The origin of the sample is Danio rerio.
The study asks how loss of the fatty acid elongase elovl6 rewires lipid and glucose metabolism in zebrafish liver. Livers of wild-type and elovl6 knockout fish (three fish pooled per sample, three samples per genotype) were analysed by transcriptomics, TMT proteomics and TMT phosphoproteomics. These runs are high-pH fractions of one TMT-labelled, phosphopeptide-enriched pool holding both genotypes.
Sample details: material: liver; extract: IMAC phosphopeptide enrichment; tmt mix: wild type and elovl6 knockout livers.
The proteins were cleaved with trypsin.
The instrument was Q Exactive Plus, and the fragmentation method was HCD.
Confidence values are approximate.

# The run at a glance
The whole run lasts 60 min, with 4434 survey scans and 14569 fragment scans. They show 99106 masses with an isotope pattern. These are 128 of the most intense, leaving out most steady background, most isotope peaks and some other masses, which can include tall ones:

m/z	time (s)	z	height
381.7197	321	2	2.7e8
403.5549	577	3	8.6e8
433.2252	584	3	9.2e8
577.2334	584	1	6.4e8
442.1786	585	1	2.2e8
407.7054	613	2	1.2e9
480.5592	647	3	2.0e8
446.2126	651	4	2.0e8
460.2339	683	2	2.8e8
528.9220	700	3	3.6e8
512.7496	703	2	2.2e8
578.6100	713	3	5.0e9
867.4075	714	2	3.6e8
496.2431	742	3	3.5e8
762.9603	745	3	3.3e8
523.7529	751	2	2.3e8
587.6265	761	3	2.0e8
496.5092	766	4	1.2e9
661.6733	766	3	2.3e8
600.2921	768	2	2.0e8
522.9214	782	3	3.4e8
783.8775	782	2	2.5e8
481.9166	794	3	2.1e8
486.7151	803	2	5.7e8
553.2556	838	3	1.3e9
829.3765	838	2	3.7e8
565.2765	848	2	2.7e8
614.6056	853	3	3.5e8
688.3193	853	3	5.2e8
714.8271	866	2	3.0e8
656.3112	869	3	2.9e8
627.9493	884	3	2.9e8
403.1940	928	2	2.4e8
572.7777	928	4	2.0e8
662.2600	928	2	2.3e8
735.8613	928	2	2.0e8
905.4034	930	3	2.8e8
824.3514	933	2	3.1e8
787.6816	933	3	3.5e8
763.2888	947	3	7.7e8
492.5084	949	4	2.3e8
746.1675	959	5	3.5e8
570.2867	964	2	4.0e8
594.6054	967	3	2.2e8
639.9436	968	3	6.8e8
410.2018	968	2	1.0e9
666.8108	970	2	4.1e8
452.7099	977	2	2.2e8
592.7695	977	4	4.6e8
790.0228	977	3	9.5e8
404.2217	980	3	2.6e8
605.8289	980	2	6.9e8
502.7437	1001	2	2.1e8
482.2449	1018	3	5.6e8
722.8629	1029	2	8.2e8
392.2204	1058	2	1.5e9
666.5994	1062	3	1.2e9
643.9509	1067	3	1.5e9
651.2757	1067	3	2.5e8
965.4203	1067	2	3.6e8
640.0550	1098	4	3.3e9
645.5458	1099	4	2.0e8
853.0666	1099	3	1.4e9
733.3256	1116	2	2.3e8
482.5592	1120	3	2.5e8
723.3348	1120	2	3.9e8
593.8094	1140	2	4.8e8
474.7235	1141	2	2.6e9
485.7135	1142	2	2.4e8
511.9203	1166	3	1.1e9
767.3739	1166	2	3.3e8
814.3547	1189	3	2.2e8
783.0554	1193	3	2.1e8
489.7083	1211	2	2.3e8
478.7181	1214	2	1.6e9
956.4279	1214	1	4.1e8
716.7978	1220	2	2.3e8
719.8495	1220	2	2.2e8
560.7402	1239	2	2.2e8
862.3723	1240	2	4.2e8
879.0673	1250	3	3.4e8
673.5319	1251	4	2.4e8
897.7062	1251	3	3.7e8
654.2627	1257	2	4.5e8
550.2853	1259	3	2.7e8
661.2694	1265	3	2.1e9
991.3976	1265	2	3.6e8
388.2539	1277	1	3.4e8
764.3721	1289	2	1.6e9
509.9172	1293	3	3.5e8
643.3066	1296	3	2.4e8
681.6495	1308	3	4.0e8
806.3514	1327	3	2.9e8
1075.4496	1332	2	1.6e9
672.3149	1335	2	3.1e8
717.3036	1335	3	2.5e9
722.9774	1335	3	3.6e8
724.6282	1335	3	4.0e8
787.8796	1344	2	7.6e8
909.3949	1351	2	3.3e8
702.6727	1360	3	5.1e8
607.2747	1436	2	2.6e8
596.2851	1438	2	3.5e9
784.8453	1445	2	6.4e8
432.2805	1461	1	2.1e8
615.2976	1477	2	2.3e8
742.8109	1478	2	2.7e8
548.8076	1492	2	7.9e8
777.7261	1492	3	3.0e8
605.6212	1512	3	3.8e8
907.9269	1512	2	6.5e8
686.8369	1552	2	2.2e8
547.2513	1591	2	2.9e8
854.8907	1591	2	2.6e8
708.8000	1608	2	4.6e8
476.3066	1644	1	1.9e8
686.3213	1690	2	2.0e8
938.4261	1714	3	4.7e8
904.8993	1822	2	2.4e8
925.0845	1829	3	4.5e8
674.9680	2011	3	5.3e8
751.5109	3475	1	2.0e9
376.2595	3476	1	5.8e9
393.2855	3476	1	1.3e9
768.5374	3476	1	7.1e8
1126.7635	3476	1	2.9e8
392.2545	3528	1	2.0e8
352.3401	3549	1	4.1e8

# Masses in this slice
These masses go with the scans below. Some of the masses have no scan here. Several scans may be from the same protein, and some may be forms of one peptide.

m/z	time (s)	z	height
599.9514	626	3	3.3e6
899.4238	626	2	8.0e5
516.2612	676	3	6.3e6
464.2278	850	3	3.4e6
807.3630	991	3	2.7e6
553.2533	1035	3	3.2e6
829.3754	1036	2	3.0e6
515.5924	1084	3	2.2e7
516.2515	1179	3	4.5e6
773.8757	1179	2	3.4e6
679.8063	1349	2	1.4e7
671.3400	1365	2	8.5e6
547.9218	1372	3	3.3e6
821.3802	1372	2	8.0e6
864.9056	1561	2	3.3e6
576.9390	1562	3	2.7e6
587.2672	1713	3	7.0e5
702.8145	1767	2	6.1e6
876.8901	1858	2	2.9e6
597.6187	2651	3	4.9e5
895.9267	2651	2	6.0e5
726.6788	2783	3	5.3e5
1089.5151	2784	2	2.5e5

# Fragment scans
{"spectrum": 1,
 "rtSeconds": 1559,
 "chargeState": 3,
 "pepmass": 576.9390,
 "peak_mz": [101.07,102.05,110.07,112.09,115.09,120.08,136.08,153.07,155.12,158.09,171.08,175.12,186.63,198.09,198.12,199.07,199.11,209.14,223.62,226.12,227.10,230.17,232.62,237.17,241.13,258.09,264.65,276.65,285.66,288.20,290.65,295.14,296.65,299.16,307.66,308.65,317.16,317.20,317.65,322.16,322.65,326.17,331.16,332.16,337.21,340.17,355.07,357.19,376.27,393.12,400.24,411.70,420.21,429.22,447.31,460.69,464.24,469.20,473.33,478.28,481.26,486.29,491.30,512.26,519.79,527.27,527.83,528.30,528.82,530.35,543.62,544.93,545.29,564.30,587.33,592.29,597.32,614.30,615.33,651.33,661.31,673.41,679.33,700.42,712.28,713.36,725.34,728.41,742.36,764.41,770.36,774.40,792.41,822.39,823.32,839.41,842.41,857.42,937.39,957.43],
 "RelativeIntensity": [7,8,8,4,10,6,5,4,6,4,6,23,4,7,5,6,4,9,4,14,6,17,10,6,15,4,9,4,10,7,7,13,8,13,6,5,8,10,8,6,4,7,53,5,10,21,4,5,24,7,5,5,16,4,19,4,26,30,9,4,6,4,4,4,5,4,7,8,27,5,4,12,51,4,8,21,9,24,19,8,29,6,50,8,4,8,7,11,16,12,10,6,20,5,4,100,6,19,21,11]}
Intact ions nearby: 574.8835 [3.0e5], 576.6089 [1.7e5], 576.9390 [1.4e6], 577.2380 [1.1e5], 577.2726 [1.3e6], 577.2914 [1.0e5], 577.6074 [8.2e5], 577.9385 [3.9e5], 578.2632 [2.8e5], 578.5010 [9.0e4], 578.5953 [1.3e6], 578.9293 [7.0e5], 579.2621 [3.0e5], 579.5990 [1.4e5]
Assignment: (+229.16)-SM(+15.99)QSLPQS(+79.97)PC(+57.02)IR - 0.99
Annotation:
  175.12 y1
  288.20 y2
  545.29 y4
  712.28 y5
  937.39 y7
  469.20 y7^2+
  317.20 b1
  464.24 b2
  592.29 b3
  679.33 b4
  792.41 b5
  158.09 y1-NH3
  527.27 y4-H2O
  614.30 y5-H3PO4
  307.66 y5-H3PO4^2+
  742.36 y6-H3PO4
  823.32 y6-NH3
  839.41 y7-H3PO4
  420.21 y7-H3PO4^2+
  460.69 y7-NH3^2+
  400.24 b2-CH4SO
  528.30 b3-CH4SO
  615.33 b4-CH4SO
  661.31 b4-H2O
  728.41 b5-CH4SO
  774.40 b5-H2O
  564.30 a3
  651.33 a4
  764.41 a5
  198.12 PQ-CO internal
  226.12 PQ internal
  258.09 PC(+57.02) internal
  393.12 PQS(+79.97) internal
  101.07 imm(Q)
  112.09 imm(R-NH3)
  230.17 cleaved tag

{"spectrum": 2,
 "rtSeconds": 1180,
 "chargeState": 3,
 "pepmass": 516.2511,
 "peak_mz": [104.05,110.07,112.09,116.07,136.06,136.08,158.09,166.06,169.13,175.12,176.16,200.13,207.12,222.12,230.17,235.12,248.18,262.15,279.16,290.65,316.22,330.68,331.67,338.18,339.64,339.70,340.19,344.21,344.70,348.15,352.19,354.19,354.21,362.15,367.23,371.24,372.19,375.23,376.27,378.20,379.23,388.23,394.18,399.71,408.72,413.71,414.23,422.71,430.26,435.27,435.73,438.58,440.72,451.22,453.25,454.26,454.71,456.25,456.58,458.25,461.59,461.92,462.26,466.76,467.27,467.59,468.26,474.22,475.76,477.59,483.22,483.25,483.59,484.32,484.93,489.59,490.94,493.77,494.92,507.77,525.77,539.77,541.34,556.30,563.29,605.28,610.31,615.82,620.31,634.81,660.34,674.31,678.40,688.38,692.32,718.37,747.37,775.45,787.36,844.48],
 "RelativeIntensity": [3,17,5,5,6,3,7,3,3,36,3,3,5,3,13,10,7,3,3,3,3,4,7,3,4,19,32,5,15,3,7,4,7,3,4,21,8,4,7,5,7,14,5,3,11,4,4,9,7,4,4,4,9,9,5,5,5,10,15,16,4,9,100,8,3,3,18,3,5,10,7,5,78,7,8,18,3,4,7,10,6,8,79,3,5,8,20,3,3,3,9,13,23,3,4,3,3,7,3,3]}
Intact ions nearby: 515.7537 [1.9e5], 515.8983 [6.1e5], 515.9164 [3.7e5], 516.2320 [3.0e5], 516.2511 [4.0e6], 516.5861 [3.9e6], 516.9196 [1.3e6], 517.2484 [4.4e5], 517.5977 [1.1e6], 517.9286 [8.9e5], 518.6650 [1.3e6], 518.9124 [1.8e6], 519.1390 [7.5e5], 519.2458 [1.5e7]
Assignment: (+229.16)-NNM(+15.99)S(+79.97)PHGLPVR - 0.99
Annotation:
  175.12 y1
  371.24 y3
  484.32 y4
  541.34 y5
  678.40 y6
  339.70 y6^2+
  775.45 y7
  388.23 y7^2+
  344.21 b1
  458.25 b2
  605.28 b3
  158.09 y1-NH3
  354.21 y3-NH3
  844.48 y8-H3PO4
  674.31 b4-H3PO4
  454.71 b6-H3PO4^2+
  483.22 b7-H3PO4^2+
  539.77 b8-H3PO4^2+
  316.22 a1
  430.26 a2
  483.59 parent-H3PO4^3+
  494.92 parent-CH4SO^3+
  207.12 PH-CO internal
  235.12 PH internal
  104.05 imm(M)
  110.07 imm(H)
  112.09 imm(R-NH3)
  230.17 cleaved tag

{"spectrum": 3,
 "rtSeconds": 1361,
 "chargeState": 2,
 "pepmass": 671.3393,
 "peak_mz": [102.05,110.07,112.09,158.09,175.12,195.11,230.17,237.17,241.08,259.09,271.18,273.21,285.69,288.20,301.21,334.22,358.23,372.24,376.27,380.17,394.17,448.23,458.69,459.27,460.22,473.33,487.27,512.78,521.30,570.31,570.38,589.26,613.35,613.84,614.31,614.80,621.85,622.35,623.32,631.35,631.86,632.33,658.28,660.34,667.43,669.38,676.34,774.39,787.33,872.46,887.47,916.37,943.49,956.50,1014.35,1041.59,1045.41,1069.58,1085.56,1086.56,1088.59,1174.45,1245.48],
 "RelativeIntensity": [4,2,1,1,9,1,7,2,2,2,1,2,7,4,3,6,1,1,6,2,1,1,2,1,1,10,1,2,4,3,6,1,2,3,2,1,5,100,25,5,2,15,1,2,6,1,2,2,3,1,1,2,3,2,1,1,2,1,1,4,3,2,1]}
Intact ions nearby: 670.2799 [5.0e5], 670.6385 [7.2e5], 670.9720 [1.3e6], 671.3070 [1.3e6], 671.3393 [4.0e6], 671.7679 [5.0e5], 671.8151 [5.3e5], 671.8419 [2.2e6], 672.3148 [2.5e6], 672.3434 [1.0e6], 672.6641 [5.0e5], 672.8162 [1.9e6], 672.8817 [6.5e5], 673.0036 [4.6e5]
Assignment: (+229.16)-AASSGGNLS(+79.97)IR - 0.95
Annotation:
  175.12 y1
  288.20 y2
  301.21 b1
  372.24 b2
  459.27 b3
  660.34 b6
  774.39 b7
  887.47 b8
  158.09 y1-NH3
  271.18 y2-NH3
  872.46 y9-H3PO4
  943.49 y10-H3PO4
  956.50 b9-H3PO4
  1069.58 b10-H3PO4
  273.21 a1
  622.35 parent-H3PO4^2+
  112.09 imm(R-NH3)
  230.17 cleaved tag

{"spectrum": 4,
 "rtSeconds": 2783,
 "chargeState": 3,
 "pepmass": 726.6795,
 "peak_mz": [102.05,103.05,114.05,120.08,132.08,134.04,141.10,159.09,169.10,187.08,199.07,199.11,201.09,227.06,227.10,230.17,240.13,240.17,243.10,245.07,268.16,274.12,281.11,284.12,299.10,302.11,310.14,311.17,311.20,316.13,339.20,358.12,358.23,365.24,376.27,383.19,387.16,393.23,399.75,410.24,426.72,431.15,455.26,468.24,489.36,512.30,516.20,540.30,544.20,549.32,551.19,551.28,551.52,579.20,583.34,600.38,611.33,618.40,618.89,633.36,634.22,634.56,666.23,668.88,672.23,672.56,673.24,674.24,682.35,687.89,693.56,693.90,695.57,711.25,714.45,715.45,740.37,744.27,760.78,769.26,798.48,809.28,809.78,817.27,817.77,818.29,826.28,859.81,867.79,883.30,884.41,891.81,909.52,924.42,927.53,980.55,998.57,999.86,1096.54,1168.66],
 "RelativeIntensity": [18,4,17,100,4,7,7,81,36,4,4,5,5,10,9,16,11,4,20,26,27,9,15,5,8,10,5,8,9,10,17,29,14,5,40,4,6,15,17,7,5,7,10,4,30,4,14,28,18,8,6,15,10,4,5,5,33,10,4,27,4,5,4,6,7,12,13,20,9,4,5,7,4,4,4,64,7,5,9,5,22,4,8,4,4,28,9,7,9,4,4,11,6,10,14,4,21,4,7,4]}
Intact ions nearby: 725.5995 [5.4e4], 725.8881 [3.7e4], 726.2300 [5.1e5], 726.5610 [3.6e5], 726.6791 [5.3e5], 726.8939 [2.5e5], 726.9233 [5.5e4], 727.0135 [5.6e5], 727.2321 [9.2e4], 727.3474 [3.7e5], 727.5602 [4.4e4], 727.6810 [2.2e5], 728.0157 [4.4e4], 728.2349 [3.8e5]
Assignment: (+42.01)-AEDWEAAPAVAET(+79.97)PEIK(+229.16) - 0.99
Annotation:
  376.27 y1
  489.36 y2
  618.40 y3
  715.45 y4
  358.23 y4^2+
  1096.54 y7
  682.35 y10^2+
  114.05 b1
  243.10 b2
  358.12 b3
  544.20 b4
  673.24 b5
  744.27 b6
  600.38 y3-H2O
  798.48 y5-H3PO4
  399.75 y5-H3PO4^2+
  927.53 y6-H3PO4
  998.57 y7-H3PO4
  549.32 y8-H3PO4^2+
  1168.66 y9-H3PO4
  633.36 y10-H3PO4^2+
  668.88 y11-H3PO4^2+
  516.20 a4
  240.13 AAP internal
  268.16 PAV internal
  311.17 AAPA internal
  339.20 APAV internal
  387.16 WEA internal
  431.15 EDW internal
  468.24 PAVAE internal
  102.05 imm(E)
  159.09 imm(W)
  230.17 cleaved tag

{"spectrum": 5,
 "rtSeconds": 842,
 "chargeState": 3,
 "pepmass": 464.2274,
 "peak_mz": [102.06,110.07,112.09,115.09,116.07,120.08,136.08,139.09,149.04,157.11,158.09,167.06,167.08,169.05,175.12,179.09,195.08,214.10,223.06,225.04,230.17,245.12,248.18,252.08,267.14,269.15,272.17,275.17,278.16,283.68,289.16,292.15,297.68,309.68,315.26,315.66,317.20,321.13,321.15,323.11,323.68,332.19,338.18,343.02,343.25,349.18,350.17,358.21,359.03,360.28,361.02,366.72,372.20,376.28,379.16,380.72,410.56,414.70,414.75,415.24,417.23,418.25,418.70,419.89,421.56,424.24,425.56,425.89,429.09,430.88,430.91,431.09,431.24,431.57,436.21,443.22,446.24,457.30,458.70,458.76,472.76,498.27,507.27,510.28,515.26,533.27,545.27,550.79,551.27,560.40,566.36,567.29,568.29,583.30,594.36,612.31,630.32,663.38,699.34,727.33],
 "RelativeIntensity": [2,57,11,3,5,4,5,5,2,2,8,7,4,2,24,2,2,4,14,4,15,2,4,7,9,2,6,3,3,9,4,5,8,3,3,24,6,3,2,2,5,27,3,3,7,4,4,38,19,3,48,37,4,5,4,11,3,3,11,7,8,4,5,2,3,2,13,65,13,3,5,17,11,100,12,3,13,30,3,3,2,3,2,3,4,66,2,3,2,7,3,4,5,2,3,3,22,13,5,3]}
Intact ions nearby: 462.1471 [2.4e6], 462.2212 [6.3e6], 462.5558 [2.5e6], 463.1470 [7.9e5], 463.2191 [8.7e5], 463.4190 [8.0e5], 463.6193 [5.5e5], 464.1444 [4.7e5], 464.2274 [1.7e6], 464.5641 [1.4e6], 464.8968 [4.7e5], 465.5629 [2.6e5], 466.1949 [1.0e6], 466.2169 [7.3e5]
Assignment: (+229.16)-INHS(+79.97)PPSSSR - 0.99
Annotation:
  175.12 y1
  349.18 y3
  436.21 y4
  533.27 y5
  267.14 y5^2+
  630.32 y6
  315.66 y6^2+
  343.25 b1
  457.30 b2
  594.36 b3
  297.68 b3^2+
  157.11 y1-H2O
  158.09 y1-NH3
  245.12 y2-NH3
  515.26 y5-H2O
  612.31 y6-H2O
  699.34 y7-H3PO4
  350.17 y7-H3PO4^2+
  418.70 y8-H3PO4^2+
  663.38 b4-H3PO4
  332.19 b4-H3PO4^2+
  380.72 b5-H3PO4^2+
  472.76 b7-H3PO4^2+
  315.26 a1
  566.36 a3
  431.57 parent-H3PO4^3+
  110.07 imm(H)
  112.09 imm(R-NH3)
  230.17 cleaved tag

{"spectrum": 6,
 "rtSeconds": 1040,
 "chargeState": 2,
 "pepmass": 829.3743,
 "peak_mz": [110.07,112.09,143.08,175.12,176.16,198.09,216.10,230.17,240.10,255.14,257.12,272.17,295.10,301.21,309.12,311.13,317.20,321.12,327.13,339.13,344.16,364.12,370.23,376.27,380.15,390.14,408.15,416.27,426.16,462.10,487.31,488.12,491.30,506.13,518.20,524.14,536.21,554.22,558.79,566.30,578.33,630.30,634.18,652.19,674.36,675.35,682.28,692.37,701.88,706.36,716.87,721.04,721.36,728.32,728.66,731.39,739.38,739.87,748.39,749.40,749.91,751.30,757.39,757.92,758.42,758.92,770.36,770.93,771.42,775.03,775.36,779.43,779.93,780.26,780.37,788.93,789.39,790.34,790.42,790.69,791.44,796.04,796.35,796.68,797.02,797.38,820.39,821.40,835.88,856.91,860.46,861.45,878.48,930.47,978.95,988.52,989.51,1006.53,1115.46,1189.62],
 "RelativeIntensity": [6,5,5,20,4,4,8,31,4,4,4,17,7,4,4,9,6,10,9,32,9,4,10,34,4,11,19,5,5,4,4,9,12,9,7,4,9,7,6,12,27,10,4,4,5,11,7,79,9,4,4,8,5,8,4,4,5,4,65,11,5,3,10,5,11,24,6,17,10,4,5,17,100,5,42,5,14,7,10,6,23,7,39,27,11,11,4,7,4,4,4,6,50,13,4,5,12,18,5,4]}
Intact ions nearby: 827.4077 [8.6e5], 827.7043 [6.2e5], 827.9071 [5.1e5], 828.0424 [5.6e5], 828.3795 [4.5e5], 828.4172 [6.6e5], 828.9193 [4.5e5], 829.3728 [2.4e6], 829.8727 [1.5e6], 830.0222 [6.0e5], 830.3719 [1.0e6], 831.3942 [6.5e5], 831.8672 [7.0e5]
Assignment: (+229.16)-SVASTDAS(+79.97)PNM(+15.99)PR - 0.90
Annotation:
  175.12 y1
  272.17 y2
  630.30 y5
  317.20 b1
  416.27 b2
  487.31 b3
  790.42 b6
  861.45 b7
  255.14 y2-NH3
  566.30 y5-CH4SO
  770.36 y7-H3PO4
  426.16 y7-NH3^2+
  930.47 b8-H3PO4
  797.38 parent-CH4SO^2+
  112.09 imm(R-NH3)
  230.17 cleaved tag

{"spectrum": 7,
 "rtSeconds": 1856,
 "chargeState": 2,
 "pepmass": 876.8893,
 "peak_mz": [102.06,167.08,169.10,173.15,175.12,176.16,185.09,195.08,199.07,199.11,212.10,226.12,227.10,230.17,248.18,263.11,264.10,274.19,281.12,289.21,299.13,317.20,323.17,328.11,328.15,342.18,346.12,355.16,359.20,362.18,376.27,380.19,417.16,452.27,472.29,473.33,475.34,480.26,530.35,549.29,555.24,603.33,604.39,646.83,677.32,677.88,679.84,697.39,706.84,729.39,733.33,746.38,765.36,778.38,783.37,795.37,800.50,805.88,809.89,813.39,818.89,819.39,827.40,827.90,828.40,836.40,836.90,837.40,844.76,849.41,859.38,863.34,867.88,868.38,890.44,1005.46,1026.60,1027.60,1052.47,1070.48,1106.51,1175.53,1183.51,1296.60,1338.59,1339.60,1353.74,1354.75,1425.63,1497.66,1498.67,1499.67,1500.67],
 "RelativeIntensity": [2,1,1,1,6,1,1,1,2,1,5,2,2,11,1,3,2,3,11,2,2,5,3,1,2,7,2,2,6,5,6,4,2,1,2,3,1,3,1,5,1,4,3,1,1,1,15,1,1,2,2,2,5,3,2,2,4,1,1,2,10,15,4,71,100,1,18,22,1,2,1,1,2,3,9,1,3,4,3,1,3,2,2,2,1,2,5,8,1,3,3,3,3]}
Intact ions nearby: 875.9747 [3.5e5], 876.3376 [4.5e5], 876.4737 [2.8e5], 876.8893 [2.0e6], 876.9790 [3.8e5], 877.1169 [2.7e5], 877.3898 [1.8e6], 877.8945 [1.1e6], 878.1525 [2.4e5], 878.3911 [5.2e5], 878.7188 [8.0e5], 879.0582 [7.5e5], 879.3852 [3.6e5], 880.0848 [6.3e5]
Assignment: (+229.16)-SYS(+79.97)TDSAEMLPSR - 0.95
Annotation:
  175.12 y1
  359.20 y3
  472.29 y4
  603.33 y5
  890.44 y8
  1005.46 y9
  1106.51 y10
  317.20 b1
  480.26 b2
  863.34 b5
  342.18 y3-NH3
  1175.53 y11-H3PO4
  1338.59 y12-H3PO4
  549.29 b3-H3PO4
  765.36 b5-H3PO4
  1052.47 b8-H3PO4
  1183.51 b9-H3PO4
  1296.60 b10-H3PO4
  289.21 a1
  452.27 a2
  827.90 parent-H3PO4^2+
  867.88 parent-H2O^2+
  102.06 imm(E)
  230.17 cleaved tag
  828.40 parent-H3PO4^2+ isotope
  868.38 parent-H2O^2+ isotope
  1339.60 y12-H3PO4 isotope

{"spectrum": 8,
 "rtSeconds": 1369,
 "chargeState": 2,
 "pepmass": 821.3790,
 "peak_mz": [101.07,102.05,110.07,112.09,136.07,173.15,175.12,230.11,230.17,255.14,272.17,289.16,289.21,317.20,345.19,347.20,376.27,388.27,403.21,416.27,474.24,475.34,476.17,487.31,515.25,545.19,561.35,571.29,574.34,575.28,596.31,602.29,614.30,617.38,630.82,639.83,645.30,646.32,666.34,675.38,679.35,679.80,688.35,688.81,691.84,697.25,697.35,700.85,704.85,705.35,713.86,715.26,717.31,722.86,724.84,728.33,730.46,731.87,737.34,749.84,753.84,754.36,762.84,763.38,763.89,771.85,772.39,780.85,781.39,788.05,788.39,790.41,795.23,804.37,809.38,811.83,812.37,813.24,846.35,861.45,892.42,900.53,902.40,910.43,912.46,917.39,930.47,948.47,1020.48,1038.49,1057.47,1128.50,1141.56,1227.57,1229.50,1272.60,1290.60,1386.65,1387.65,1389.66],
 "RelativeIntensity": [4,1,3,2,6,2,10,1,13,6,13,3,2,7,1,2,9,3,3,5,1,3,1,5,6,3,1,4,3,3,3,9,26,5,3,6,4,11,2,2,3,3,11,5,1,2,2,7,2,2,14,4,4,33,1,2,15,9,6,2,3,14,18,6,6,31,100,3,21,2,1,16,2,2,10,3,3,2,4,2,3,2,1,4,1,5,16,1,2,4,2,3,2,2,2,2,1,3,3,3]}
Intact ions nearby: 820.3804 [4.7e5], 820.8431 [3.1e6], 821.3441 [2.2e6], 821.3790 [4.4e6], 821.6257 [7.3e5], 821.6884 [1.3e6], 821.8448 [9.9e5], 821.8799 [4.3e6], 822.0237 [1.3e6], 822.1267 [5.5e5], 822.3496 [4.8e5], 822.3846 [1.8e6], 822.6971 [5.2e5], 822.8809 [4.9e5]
Against scan 6, the neutral mass is about 15.99 Da lighter. The peaks in common include scan 6's b1, b2, b3, b6, b7, y1 and y2. Moved by the same mass: that scan's y5 to 614.30.
Assignment: (+229.16)-SVASTDAS(+79.97)PNMPR - 0.99
Annotation:
  175.12 y1
  272.17 y2
  403.21 y3
  614.30 y5
  317.20 b1
  416.27 b2
  487.31 b3
  574.34 b4
  675.38 b5
  790.41 b6
  861.45 b7
  255.14 y2-NH3
  754.36 y7-H3PO4
  1057.47 y10-H3PO4
  1128.50 y11-H3PO4
  1227.57 y12-H3PO4
  930.47 b8-H3PO4
  1141.56 b10-H3PO4
  1272.60 b11-H3PO4
  289.21 a1
  388.27 a2
  772.39 parent-H3PO4^2+
  812.37 parent-H2O^2+
  112.09 imm(R-NH3)
  230.17 cleaved tag

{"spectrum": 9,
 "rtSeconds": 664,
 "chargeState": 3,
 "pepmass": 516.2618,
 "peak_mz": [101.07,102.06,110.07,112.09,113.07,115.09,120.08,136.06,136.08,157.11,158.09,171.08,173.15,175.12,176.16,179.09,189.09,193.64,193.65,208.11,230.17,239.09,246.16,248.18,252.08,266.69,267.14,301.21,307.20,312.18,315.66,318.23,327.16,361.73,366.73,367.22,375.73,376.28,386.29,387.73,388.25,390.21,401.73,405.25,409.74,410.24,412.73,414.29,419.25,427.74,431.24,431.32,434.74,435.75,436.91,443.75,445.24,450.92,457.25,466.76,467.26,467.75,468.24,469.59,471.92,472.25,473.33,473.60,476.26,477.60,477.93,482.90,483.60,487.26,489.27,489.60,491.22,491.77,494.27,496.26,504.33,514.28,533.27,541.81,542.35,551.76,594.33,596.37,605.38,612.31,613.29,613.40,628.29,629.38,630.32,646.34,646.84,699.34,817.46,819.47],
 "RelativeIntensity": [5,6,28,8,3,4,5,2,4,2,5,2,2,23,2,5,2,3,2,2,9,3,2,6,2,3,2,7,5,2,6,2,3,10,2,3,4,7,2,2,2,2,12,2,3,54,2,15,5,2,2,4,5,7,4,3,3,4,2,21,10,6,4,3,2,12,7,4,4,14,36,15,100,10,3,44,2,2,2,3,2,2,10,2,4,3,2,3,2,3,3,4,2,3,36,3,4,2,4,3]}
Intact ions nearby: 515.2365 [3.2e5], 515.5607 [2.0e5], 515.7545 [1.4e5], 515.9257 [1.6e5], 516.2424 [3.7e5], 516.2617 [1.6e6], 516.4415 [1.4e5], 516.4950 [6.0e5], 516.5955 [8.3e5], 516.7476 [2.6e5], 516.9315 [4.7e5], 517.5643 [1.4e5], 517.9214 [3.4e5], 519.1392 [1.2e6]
Against scan 5, the neutral mass is about 156.10 Da heavier. Shared peaks include scan 5's y1, y5, y5^2+, y6 and y6^2+. Moved by the same mass, divided by the ion's charge: scan 5's b2 to 613.40 (b3 here), b3^2+ to 375.73 (b4^2+ here).
Assignment: (+229.16)-RINHS(+79.97)PPSSSR - 0.99
Annotation:
  175.12 y1
  533.27 y5
  267.14 y5^2+
  630.32 y6
  315.66 y6^2+
  193.64 b1^2+
  613.40 b3
  307.20 b3^2+
  375.73 b4^2+
  157.11 y1-H2O
  158.09 y1-NH3
  612.31 y6-H2O
  613.29 y6-NH3
  699.34 y7-H3PO4
  596.37 b3-NH3
  366.73 b4-H2O^2+
  367.22 b4-NH3^2+
  819.47 b5-H3PO4
  410.24 b5-H3PO4^2+
  594.33 b9-H3PO4^2+
  483.60 parent-H3PO4^3+
  110.07 imm(H)
  112.09 imm(R-NH3)
  230.17 cleaved tag

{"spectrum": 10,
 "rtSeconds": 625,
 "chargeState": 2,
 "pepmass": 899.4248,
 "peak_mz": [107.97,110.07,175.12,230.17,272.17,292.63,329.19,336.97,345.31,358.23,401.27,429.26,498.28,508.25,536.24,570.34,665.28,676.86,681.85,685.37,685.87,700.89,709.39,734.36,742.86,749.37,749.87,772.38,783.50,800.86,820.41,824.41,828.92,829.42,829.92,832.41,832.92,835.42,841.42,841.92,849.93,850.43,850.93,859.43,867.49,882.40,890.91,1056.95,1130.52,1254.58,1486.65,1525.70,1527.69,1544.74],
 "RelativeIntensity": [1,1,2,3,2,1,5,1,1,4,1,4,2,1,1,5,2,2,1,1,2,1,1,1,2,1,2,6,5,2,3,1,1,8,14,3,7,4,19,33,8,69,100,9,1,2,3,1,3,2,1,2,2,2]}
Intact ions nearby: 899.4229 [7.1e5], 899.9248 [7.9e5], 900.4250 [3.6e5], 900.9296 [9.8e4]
Assignment: (+229.16)-QAS(+79.97)QQSSSDAARPR - 0.35; alternatively (+229.16)-QASQQSSS(+79.97)DAARPR - 0.30; alternatively (+229.16)-QASQQS(+79.97)SSDAARPR - 0.15; alternatively (+229.16)-QASQQSS(+79.97)SDAARPR - 0.15
Positional isomers that this scan does not fully resolve.
Annotation (best match):
  175.12 y1
  272.17 y2
  570.34 y5
  685.37 y6
  859.43 y8
  358.23 b1
  429.26 b2
  498.28 b3-H3PO4
  1130.52 b9-H3PO4
  401.27 a2
  850.43 parent-H3PO4^2+
  890.91 parent-NH3^2+
  230.17 cleaved tag
  850.93 parent-H3PO4^2+ isotope

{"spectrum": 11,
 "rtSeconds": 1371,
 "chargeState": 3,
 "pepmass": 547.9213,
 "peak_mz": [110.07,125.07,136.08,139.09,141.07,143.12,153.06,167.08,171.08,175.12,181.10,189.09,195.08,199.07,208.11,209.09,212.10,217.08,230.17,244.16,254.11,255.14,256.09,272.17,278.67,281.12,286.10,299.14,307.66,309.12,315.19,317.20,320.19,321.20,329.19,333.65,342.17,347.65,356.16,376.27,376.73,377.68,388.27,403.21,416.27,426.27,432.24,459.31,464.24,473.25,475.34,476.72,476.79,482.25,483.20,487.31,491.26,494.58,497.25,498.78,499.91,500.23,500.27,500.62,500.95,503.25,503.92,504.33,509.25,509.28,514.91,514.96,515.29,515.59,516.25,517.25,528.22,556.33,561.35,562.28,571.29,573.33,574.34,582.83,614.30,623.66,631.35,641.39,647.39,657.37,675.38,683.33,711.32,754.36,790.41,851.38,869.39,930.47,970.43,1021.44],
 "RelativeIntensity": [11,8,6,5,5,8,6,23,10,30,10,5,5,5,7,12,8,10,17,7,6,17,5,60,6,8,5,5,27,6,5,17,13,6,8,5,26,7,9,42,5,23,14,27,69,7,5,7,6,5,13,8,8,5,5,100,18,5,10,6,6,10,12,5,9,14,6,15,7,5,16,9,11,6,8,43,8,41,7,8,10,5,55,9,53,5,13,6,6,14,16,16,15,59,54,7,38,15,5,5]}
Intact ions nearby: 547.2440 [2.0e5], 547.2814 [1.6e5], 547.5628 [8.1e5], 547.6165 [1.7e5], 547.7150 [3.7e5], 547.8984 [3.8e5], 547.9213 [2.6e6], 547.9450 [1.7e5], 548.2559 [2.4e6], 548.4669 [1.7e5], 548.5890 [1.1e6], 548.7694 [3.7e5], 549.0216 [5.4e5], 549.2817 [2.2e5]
Same neutral mass as scan 8, in a different charge state and at about the same time. The peaks in common include that scan's b3, b4, b5, b6, y1, y2, y3 and y5.
Assignment: (+229.16)-SVASTDAS(+79.97)PNMPR - 0.99
Annotation:
  175.12 y1
  272.17 y2
  403.21 y3
  517.25 y4
  614.30 y5
  307.66 y5^2+
  317.20 b1
  416.27 b2
  487.31 b3
  574.34 b4
  675.38 b5
  790.41 b6
  255.14 y2-NH3
  500.23 y4-NH3
  299.14 y5-NH3^2+
  683.33 y6-H3PO4
  342.17 y6-H3PO4^2+
  754.36 y7-H3PO4
  377.68 y7-H3PO4^2+
  869.39 y8-H3PO4
  970.43 y9-H3PO4
  556.33 b4-H2O
  657.37 b5-H2O
  930.47 b8-H3PO4
  388.27 a2
  459.31 a3
  647.39 a5
  171.08 ST-H2O internal
  189.09 ST internal
  199.07 TD-H2O internal
  212.10 PN internal
  217.08 TD internal
  230.17 cleaved tag

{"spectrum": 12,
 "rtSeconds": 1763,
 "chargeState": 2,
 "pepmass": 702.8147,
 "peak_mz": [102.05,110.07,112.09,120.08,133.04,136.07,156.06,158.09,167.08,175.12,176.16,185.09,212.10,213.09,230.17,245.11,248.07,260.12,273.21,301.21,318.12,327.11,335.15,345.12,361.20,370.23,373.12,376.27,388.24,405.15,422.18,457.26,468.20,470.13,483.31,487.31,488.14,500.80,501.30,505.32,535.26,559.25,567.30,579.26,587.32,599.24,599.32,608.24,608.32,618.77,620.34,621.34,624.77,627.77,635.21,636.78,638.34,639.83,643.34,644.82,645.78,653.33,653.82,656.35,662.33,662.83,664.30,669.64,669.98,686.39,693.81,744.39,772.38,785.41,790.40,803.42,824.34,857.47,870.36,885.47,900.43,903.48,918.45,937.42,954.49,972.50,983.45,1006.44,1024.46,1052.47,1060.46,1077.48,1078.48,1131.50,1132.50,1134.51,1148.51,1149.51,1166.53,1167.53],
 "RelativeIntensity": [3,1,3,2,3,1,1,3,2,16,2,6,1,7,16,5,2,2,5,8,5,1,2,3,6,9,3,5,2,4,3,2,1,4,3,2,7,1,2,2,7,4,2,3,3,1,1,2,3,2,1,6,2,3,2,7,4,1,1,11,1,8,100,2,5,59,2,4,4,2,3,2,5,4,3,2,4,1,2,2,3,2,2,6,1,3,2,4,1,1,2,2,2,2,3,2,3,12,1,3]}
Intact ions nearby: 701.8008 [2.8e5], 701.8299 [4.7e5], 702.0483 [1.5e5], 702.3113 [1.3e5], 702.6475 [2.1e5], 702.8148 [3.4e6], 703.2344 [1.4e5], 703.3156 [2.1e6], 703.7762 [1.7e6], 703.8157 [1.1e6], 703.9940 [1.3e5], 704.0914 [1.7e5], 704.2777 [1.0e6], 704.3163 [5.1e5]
Assignment: (+229.16)-AS(+79.97)LC(+57.02)ELSC(+57.02)R - 0.99
Annotation:
  175.12 y1
  335.15 y2
  422.18 y3
  535.26 y4
  664.30 y5
  824.34 y6
  937.42 y7
  301.21 b1
  468.20 b2
  870.36 b5
  983.45 b6
  158.09 y1-NH3
  318.12 y2-NH3
  405.15 y3-NH3
  1006.44 y8-H3PO4
  370.23 b2-H3PO4
  483.31 b3-H3PO4
  643.34 b4-H3PO4
  772.38 b5-H3PO4
  885.47 b6-H3PO4
  972.50 b7-H3PO4
  1052.47 b7-H2O
  273.21 a1
  653.82 parent-H3PO4^2+
  693.81 parent-H2O^2+
  248.07 SC(+57.02) internal
  102.05 imm(E)
  112.09 imm(R-NH3)
  133.04 imm(C(cam))
  230.17 cleaved tag

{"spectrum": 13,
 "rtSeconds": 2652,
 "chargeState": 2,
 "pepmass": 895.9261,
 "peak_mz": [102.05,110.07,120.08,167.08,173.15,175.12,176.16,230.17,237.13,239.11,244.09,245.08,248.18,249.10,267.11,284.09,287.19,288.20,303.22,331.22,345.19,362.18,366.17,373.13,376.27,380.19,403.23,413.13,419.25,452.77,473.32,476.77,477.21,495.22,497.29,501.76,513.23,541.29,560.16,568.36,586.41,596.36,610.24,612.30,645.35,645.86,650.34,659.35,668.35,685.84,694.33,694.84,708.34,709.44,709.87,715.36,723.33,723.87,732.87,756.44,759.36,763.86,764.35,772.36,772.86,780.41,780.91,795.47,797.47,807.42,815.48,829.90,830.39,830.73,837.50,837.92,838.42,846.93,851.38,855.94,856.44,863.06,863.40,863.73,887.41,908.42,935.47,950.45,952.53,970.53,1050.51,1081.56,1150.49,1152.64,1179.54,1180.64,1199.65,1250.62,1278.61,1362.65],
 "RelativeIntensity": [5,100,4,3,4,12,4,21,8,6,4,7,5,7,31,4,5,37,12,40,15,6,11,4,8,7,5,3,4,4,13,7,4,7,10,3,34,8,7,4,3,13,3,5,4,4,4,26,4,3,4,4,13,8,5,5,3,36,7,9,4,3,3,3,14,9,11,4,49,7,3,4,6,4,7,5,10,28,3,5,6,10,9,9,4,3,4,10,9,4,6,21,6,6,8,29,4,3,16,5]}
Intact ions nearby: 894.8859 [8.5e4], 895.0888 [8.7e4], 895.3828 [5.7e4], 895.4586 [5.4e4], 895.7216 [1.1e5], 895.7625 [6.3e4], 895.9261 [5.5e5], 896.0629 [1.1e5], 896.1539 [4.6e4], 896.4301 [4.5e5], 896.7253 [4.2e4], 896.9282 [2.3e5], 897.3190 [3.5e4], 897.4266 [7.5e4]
Assignment: (+229.16)-TPS(+79.97)VLQDEVHELD - 0.99
Annotation:
  513.23 y4
  612.30 y5
  331.22 b1
  694.33 b4
  807.42 b5
  935.47 b6
  1050.51 b7
  1179.54 b8
  1278.61 b9
  708.34 b10^2+
  772.86 b11^2+
  495.22 y4-H2O
  723.33 y6-H2O
  1362.65 y12-H3PO4
  497.29 b3-H3PO4
  596.36 b4-H3PO4
  709.44 b5-H3PO4
  837.50 b6-H3PO4
  952.53 b7-H3PO4
  1081.56 b8-H3PO4
  1180.64 b9-H3PO4
  659.35 b10-H3PO4^2+
  723.87 b11-H3PO4^2+
  763.86 b11-H2O^2+
  780.41 b12-H3PO4^2+
  303.22 a1
  1250.62 a9
  846.93 parent-H3PO4^2+
  887.41 parent-NH3^2+
  237.13 VH internal
  239.11 HE-CO internal
  244.09 QD internal
  245.08 DE internal
  249.10 HE-H2O internal
  267.11 HE internal
  362.18 HEL-H2O internal
  366.17 EVH internal
  373.13 QDE internal
  380.19 HEL internal
  477.21 PS(+79.97)VL internal
  102.05 imm(E)
  110.07 imm(H)
  230.17 cleaved tag
  764.35 b11-H2O^2+ isotope
  780.91 b12-H3PO4^2+ isotope

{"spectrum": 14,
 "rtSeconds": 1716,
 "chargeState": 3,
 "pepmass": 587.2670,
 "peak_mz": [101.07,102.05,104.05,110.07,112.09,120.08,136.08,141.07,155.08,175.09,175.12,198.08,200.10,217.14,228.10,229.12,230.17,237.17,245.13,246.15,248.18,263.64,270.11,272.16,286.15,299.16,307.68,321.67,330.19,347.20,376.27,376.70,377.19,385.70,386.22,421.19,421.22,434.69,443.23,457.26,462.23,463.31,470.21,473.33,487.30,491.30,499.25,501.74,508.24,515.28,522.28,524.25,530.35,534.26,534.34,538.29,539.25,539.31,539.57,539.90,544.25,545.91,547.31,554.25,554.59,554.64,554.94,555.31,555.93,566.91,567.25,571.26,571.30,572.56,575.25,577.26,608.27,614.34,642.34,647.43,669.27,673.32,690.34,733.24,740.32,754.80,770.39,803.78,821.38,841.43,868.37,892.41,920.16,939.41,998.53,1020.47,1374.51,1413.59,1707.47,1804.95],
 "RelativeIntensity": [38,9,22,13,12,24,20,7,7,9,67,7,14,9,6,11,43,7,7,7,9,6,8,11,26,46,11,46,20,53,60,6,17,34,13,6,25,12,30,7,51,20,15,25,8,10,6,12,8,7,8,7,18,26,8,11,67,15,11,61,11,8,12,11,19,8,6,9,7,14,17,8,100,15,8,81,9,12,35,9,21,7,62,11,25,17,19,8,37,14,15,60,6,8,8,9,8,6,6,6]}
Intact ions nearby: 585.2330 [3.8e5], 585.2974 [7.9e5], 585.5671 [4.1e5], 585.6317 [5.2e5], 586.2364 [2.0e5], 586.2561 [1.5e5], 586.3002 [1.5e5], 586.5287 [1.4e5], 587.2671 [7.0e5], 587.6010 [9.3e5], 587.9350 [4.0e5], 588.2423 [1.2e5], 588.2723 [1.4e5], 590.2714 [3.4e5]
Assignment: unidentified

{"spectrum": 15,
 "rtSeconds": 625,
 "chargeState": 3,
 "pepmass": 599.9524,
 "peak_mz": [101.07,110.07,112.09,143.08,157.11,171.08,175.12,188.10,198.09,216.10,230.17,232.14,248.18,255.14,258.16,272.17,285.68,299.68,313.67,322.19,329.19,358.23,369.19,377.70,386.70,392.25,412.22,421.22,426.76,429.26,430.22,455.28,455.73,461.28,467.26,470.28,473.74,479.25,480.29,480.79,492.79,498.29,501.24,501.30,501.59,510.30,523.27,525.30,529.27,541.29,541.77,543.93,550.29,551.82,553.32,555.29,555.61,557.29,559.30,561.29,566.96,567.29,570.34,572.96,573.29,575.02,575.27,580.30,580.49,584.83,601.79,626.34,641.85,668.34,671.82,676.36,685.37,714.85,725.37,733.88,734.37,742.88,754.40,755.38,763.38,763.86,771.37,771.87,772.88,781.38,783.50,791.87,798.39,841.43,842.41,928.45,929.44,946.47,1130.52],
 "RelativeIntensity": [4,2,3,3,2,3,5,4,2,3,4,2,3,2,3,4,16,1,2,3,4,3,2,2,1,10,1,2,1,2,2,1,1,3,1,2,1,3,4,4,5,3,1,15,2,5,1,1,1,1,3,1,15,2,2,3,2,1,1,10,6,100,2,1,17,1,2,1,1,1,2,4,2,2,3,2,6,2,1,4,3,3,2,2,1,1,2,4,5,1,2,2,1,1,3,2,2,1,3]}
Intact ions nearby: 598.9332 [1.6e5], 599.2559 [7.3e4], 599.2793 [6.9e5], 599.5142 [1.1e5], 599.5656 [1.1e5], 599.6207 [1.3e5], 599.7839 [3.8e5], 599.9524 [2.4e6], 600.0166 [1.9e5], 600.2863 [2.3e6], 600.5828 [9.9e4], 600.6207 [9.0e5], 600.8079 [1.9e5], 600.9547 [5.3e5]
Assignment: (+229.16)-QAS(+79.97)QQSSSDAARPR - 0.99
Annotation:
  175.12 y1
  272.17 y2
  570.34 y5
  285.68 y5^2+
  685.37 y6
  386.70 y7^2+
  430.22 y8^2+
  946.47 y9
  473.74 y9^2+
  601.79 y11^2+
  358.23 b1
  429.26 b2
  157.11 y1-H2O
  255.14 y2-NH3
  553.32 y5-NH3
  668.34 y6-NH3
  755.38 y7-NH3
  377.70 y7-H2O^2+
  842.41 y8-NH3
  421.22 y8-H2O^2+
  929.44 y9-NH3
  671.82 y13-H3PO4^2+
  498.29 b3-H3PO4
  626.34 b4-H3PO4
  754.40 b5-H3PO4
  841.43 b6-H3PO4
  1130.52 b9-H3PO4
  714.85 b12-H3PO4^2+
  763.38 b13-H3PO4^2+
  567.29 parent-H3PO4^3+
  143.08 AA internal
  188.10 QS-CO internal
  198.09 QS-H2O internal
  216.10 QS internal
  101.07 imm(Q)
  112.09 imm(R-NH3)
  230.17 cleaved tag

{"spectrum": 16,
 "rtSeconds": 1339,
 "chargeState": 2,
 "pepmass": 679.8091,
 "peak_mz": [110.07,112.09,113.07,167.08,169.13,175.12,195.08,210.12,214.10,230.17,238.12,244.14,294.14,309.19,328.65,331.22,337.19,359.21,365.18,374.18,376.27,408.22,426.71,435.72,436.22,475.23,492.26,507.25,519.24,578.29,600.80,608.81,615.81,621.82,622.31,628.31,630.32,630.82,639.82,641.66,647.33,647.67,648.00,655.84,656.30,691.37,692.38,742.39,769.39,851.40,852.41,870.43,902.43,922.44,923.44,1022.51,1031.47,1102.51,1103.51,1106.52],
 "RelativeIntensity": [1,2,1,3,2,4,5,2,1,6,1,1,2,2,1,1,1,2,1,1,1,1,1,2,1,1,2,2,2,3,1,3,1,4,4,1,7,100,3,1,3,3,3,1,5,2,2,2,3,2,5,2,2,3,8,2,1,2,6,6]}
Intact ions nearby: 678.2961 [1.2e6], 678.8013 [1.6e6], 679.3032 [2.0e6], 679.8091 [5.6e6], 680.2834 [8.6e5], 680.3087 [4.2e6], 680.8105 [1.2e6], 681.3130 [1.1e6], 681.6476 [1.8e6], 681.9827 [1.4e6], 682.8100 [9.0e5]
Assignment: (+229.16)-EC(+57.02)HITFS(+79.97)R - 0.98
Annotation:
  175.12 y1
  359.21 b1
  519.24 b2
  656.30 b3
  769.39 b4
  870.43 b5
  435.72 b5^2+
  244.14 y2-H3PO4
  492.26 y4-H3PO4
  742.39 y6-H3PO4
  902.43 y7-H3PO4
  426.71 b5-H2O^2+
  331.22 a1
  628.31 a3
  630.82 parent-H3PO4^2+
  110.07 imm(H)
  112.09 imm(R-NH3)
  230.17 cleaved tag

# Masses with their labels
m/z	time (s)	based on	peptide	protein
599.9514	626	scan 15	(+229.16)-QAS(+79.97)QQSSSDAARPR	szt2
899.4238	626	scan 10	(+229.16)-QAS(+79.97)QQSSSDAARPR (site uncertain)	szt2
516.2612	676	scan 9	(+229.16)-RINHS(+79.97)PPSSSR	rbm26
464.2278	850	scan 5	(+229.16)-INHS(+79.97)PPSSSR	rbm26
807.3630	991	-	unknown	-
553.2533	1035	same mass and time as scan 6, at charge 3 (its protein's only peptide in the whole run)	(+229.16)-SVASTDAS(+79.97)PNM(+15.99)PR	sb:cb604 (rests on one peptide)
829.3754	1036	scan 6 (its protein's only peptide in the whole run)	(+229.16)-SVASTDAS(+79.97)PNM(+15.99)PR	sb:cb604 (rests on one peptide)
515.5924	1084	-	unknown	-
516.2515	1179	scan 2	(+229.16)-NNM(+15.99)S(+79.97)PHGLPVR	mta1
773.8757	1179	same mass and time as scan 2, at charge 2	(+229.16)-NNM(+15.99)S(+79.97)PHGLPVR	mta1
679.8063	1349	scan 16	(+229.16)-EC(+57.02)HITFS(+79.97)R	szt2
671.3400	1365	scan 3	(+229.16)-AASSGGNLS(+79.97)IR	il16
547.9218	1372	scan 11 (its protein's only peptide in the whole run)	(+229.16)-SVASTDAS(+79.97)PNMPR	sb:cb604 (rests on one peptide)
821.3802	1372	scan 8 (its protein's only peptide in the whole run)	(+229.16)-SVASTDAS(+79.97)PNMPR	sb:cb604 (rests on one peptide)
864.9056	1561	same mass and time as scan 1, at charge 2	(+229.16)-SM(+15.99)QSLPQS(+79.97)PC(+57.02)IR	il16
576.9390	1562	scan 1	(+229.16)-SM(+15.99)QSLPQS(+79.97)PC(+57.02)IR	il16
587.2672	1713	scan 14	unknown	-
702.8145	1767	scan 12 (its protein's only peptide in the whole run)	(+229.16)-AS(+79.97)LC(+57.02)ELSC(+57.02)R	slc30a1a (rests on one peptide)
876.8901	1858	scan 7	(+229.16)-SYS(+79.97)TDSAEMLPSR	szt2
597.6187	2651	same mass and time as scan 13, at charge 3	(+229.16)-TPS(+79.97)VLQDEVHELD	mta1
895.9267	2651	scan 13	(+229.16)-TPS(+79.97)VLQDEVHELD	mta1
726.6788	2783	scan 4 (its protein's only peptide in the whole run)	(+42.01)-AEDWEAAPAVAET(+79.97)PEIK(+229.16)	rps5 (rests on one peptide)
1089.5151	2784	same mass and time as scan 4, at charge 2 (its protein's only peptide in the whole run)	(+42.01)-AEDWEAAPAVAET(+79.97)PEIK(+229.16)	rps5 (rests on one peptide)

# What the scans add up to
- Scans 1 and 3: 2 peptides of Pro-interleukin-16 (il16, A0A8M9QCG1). These scans cover residues 949-959 and 1211-1222 of its 1540 residues.
- Scans 2 and 13: 2 peptides of Metastasis-associated 1 (mta1, A0A2R8RTX5). These scans cover residues 435-445 and 605-617 of its 617 residues.
- Scans 5 and 9: 2 peptides of RNA-binding protein 26 (rbm26, A0ACD6B7L9). These scans cover residues 120-130 of its 1007 residues.
- Scans 7, 10, 15 and 16: 3 peptides of KICSTOR complex protein SZT2 isoform X1 (szt2, A0AC58JT36). These scans cover residues 1256-1277 and 3057-3069 of its 3666 residues.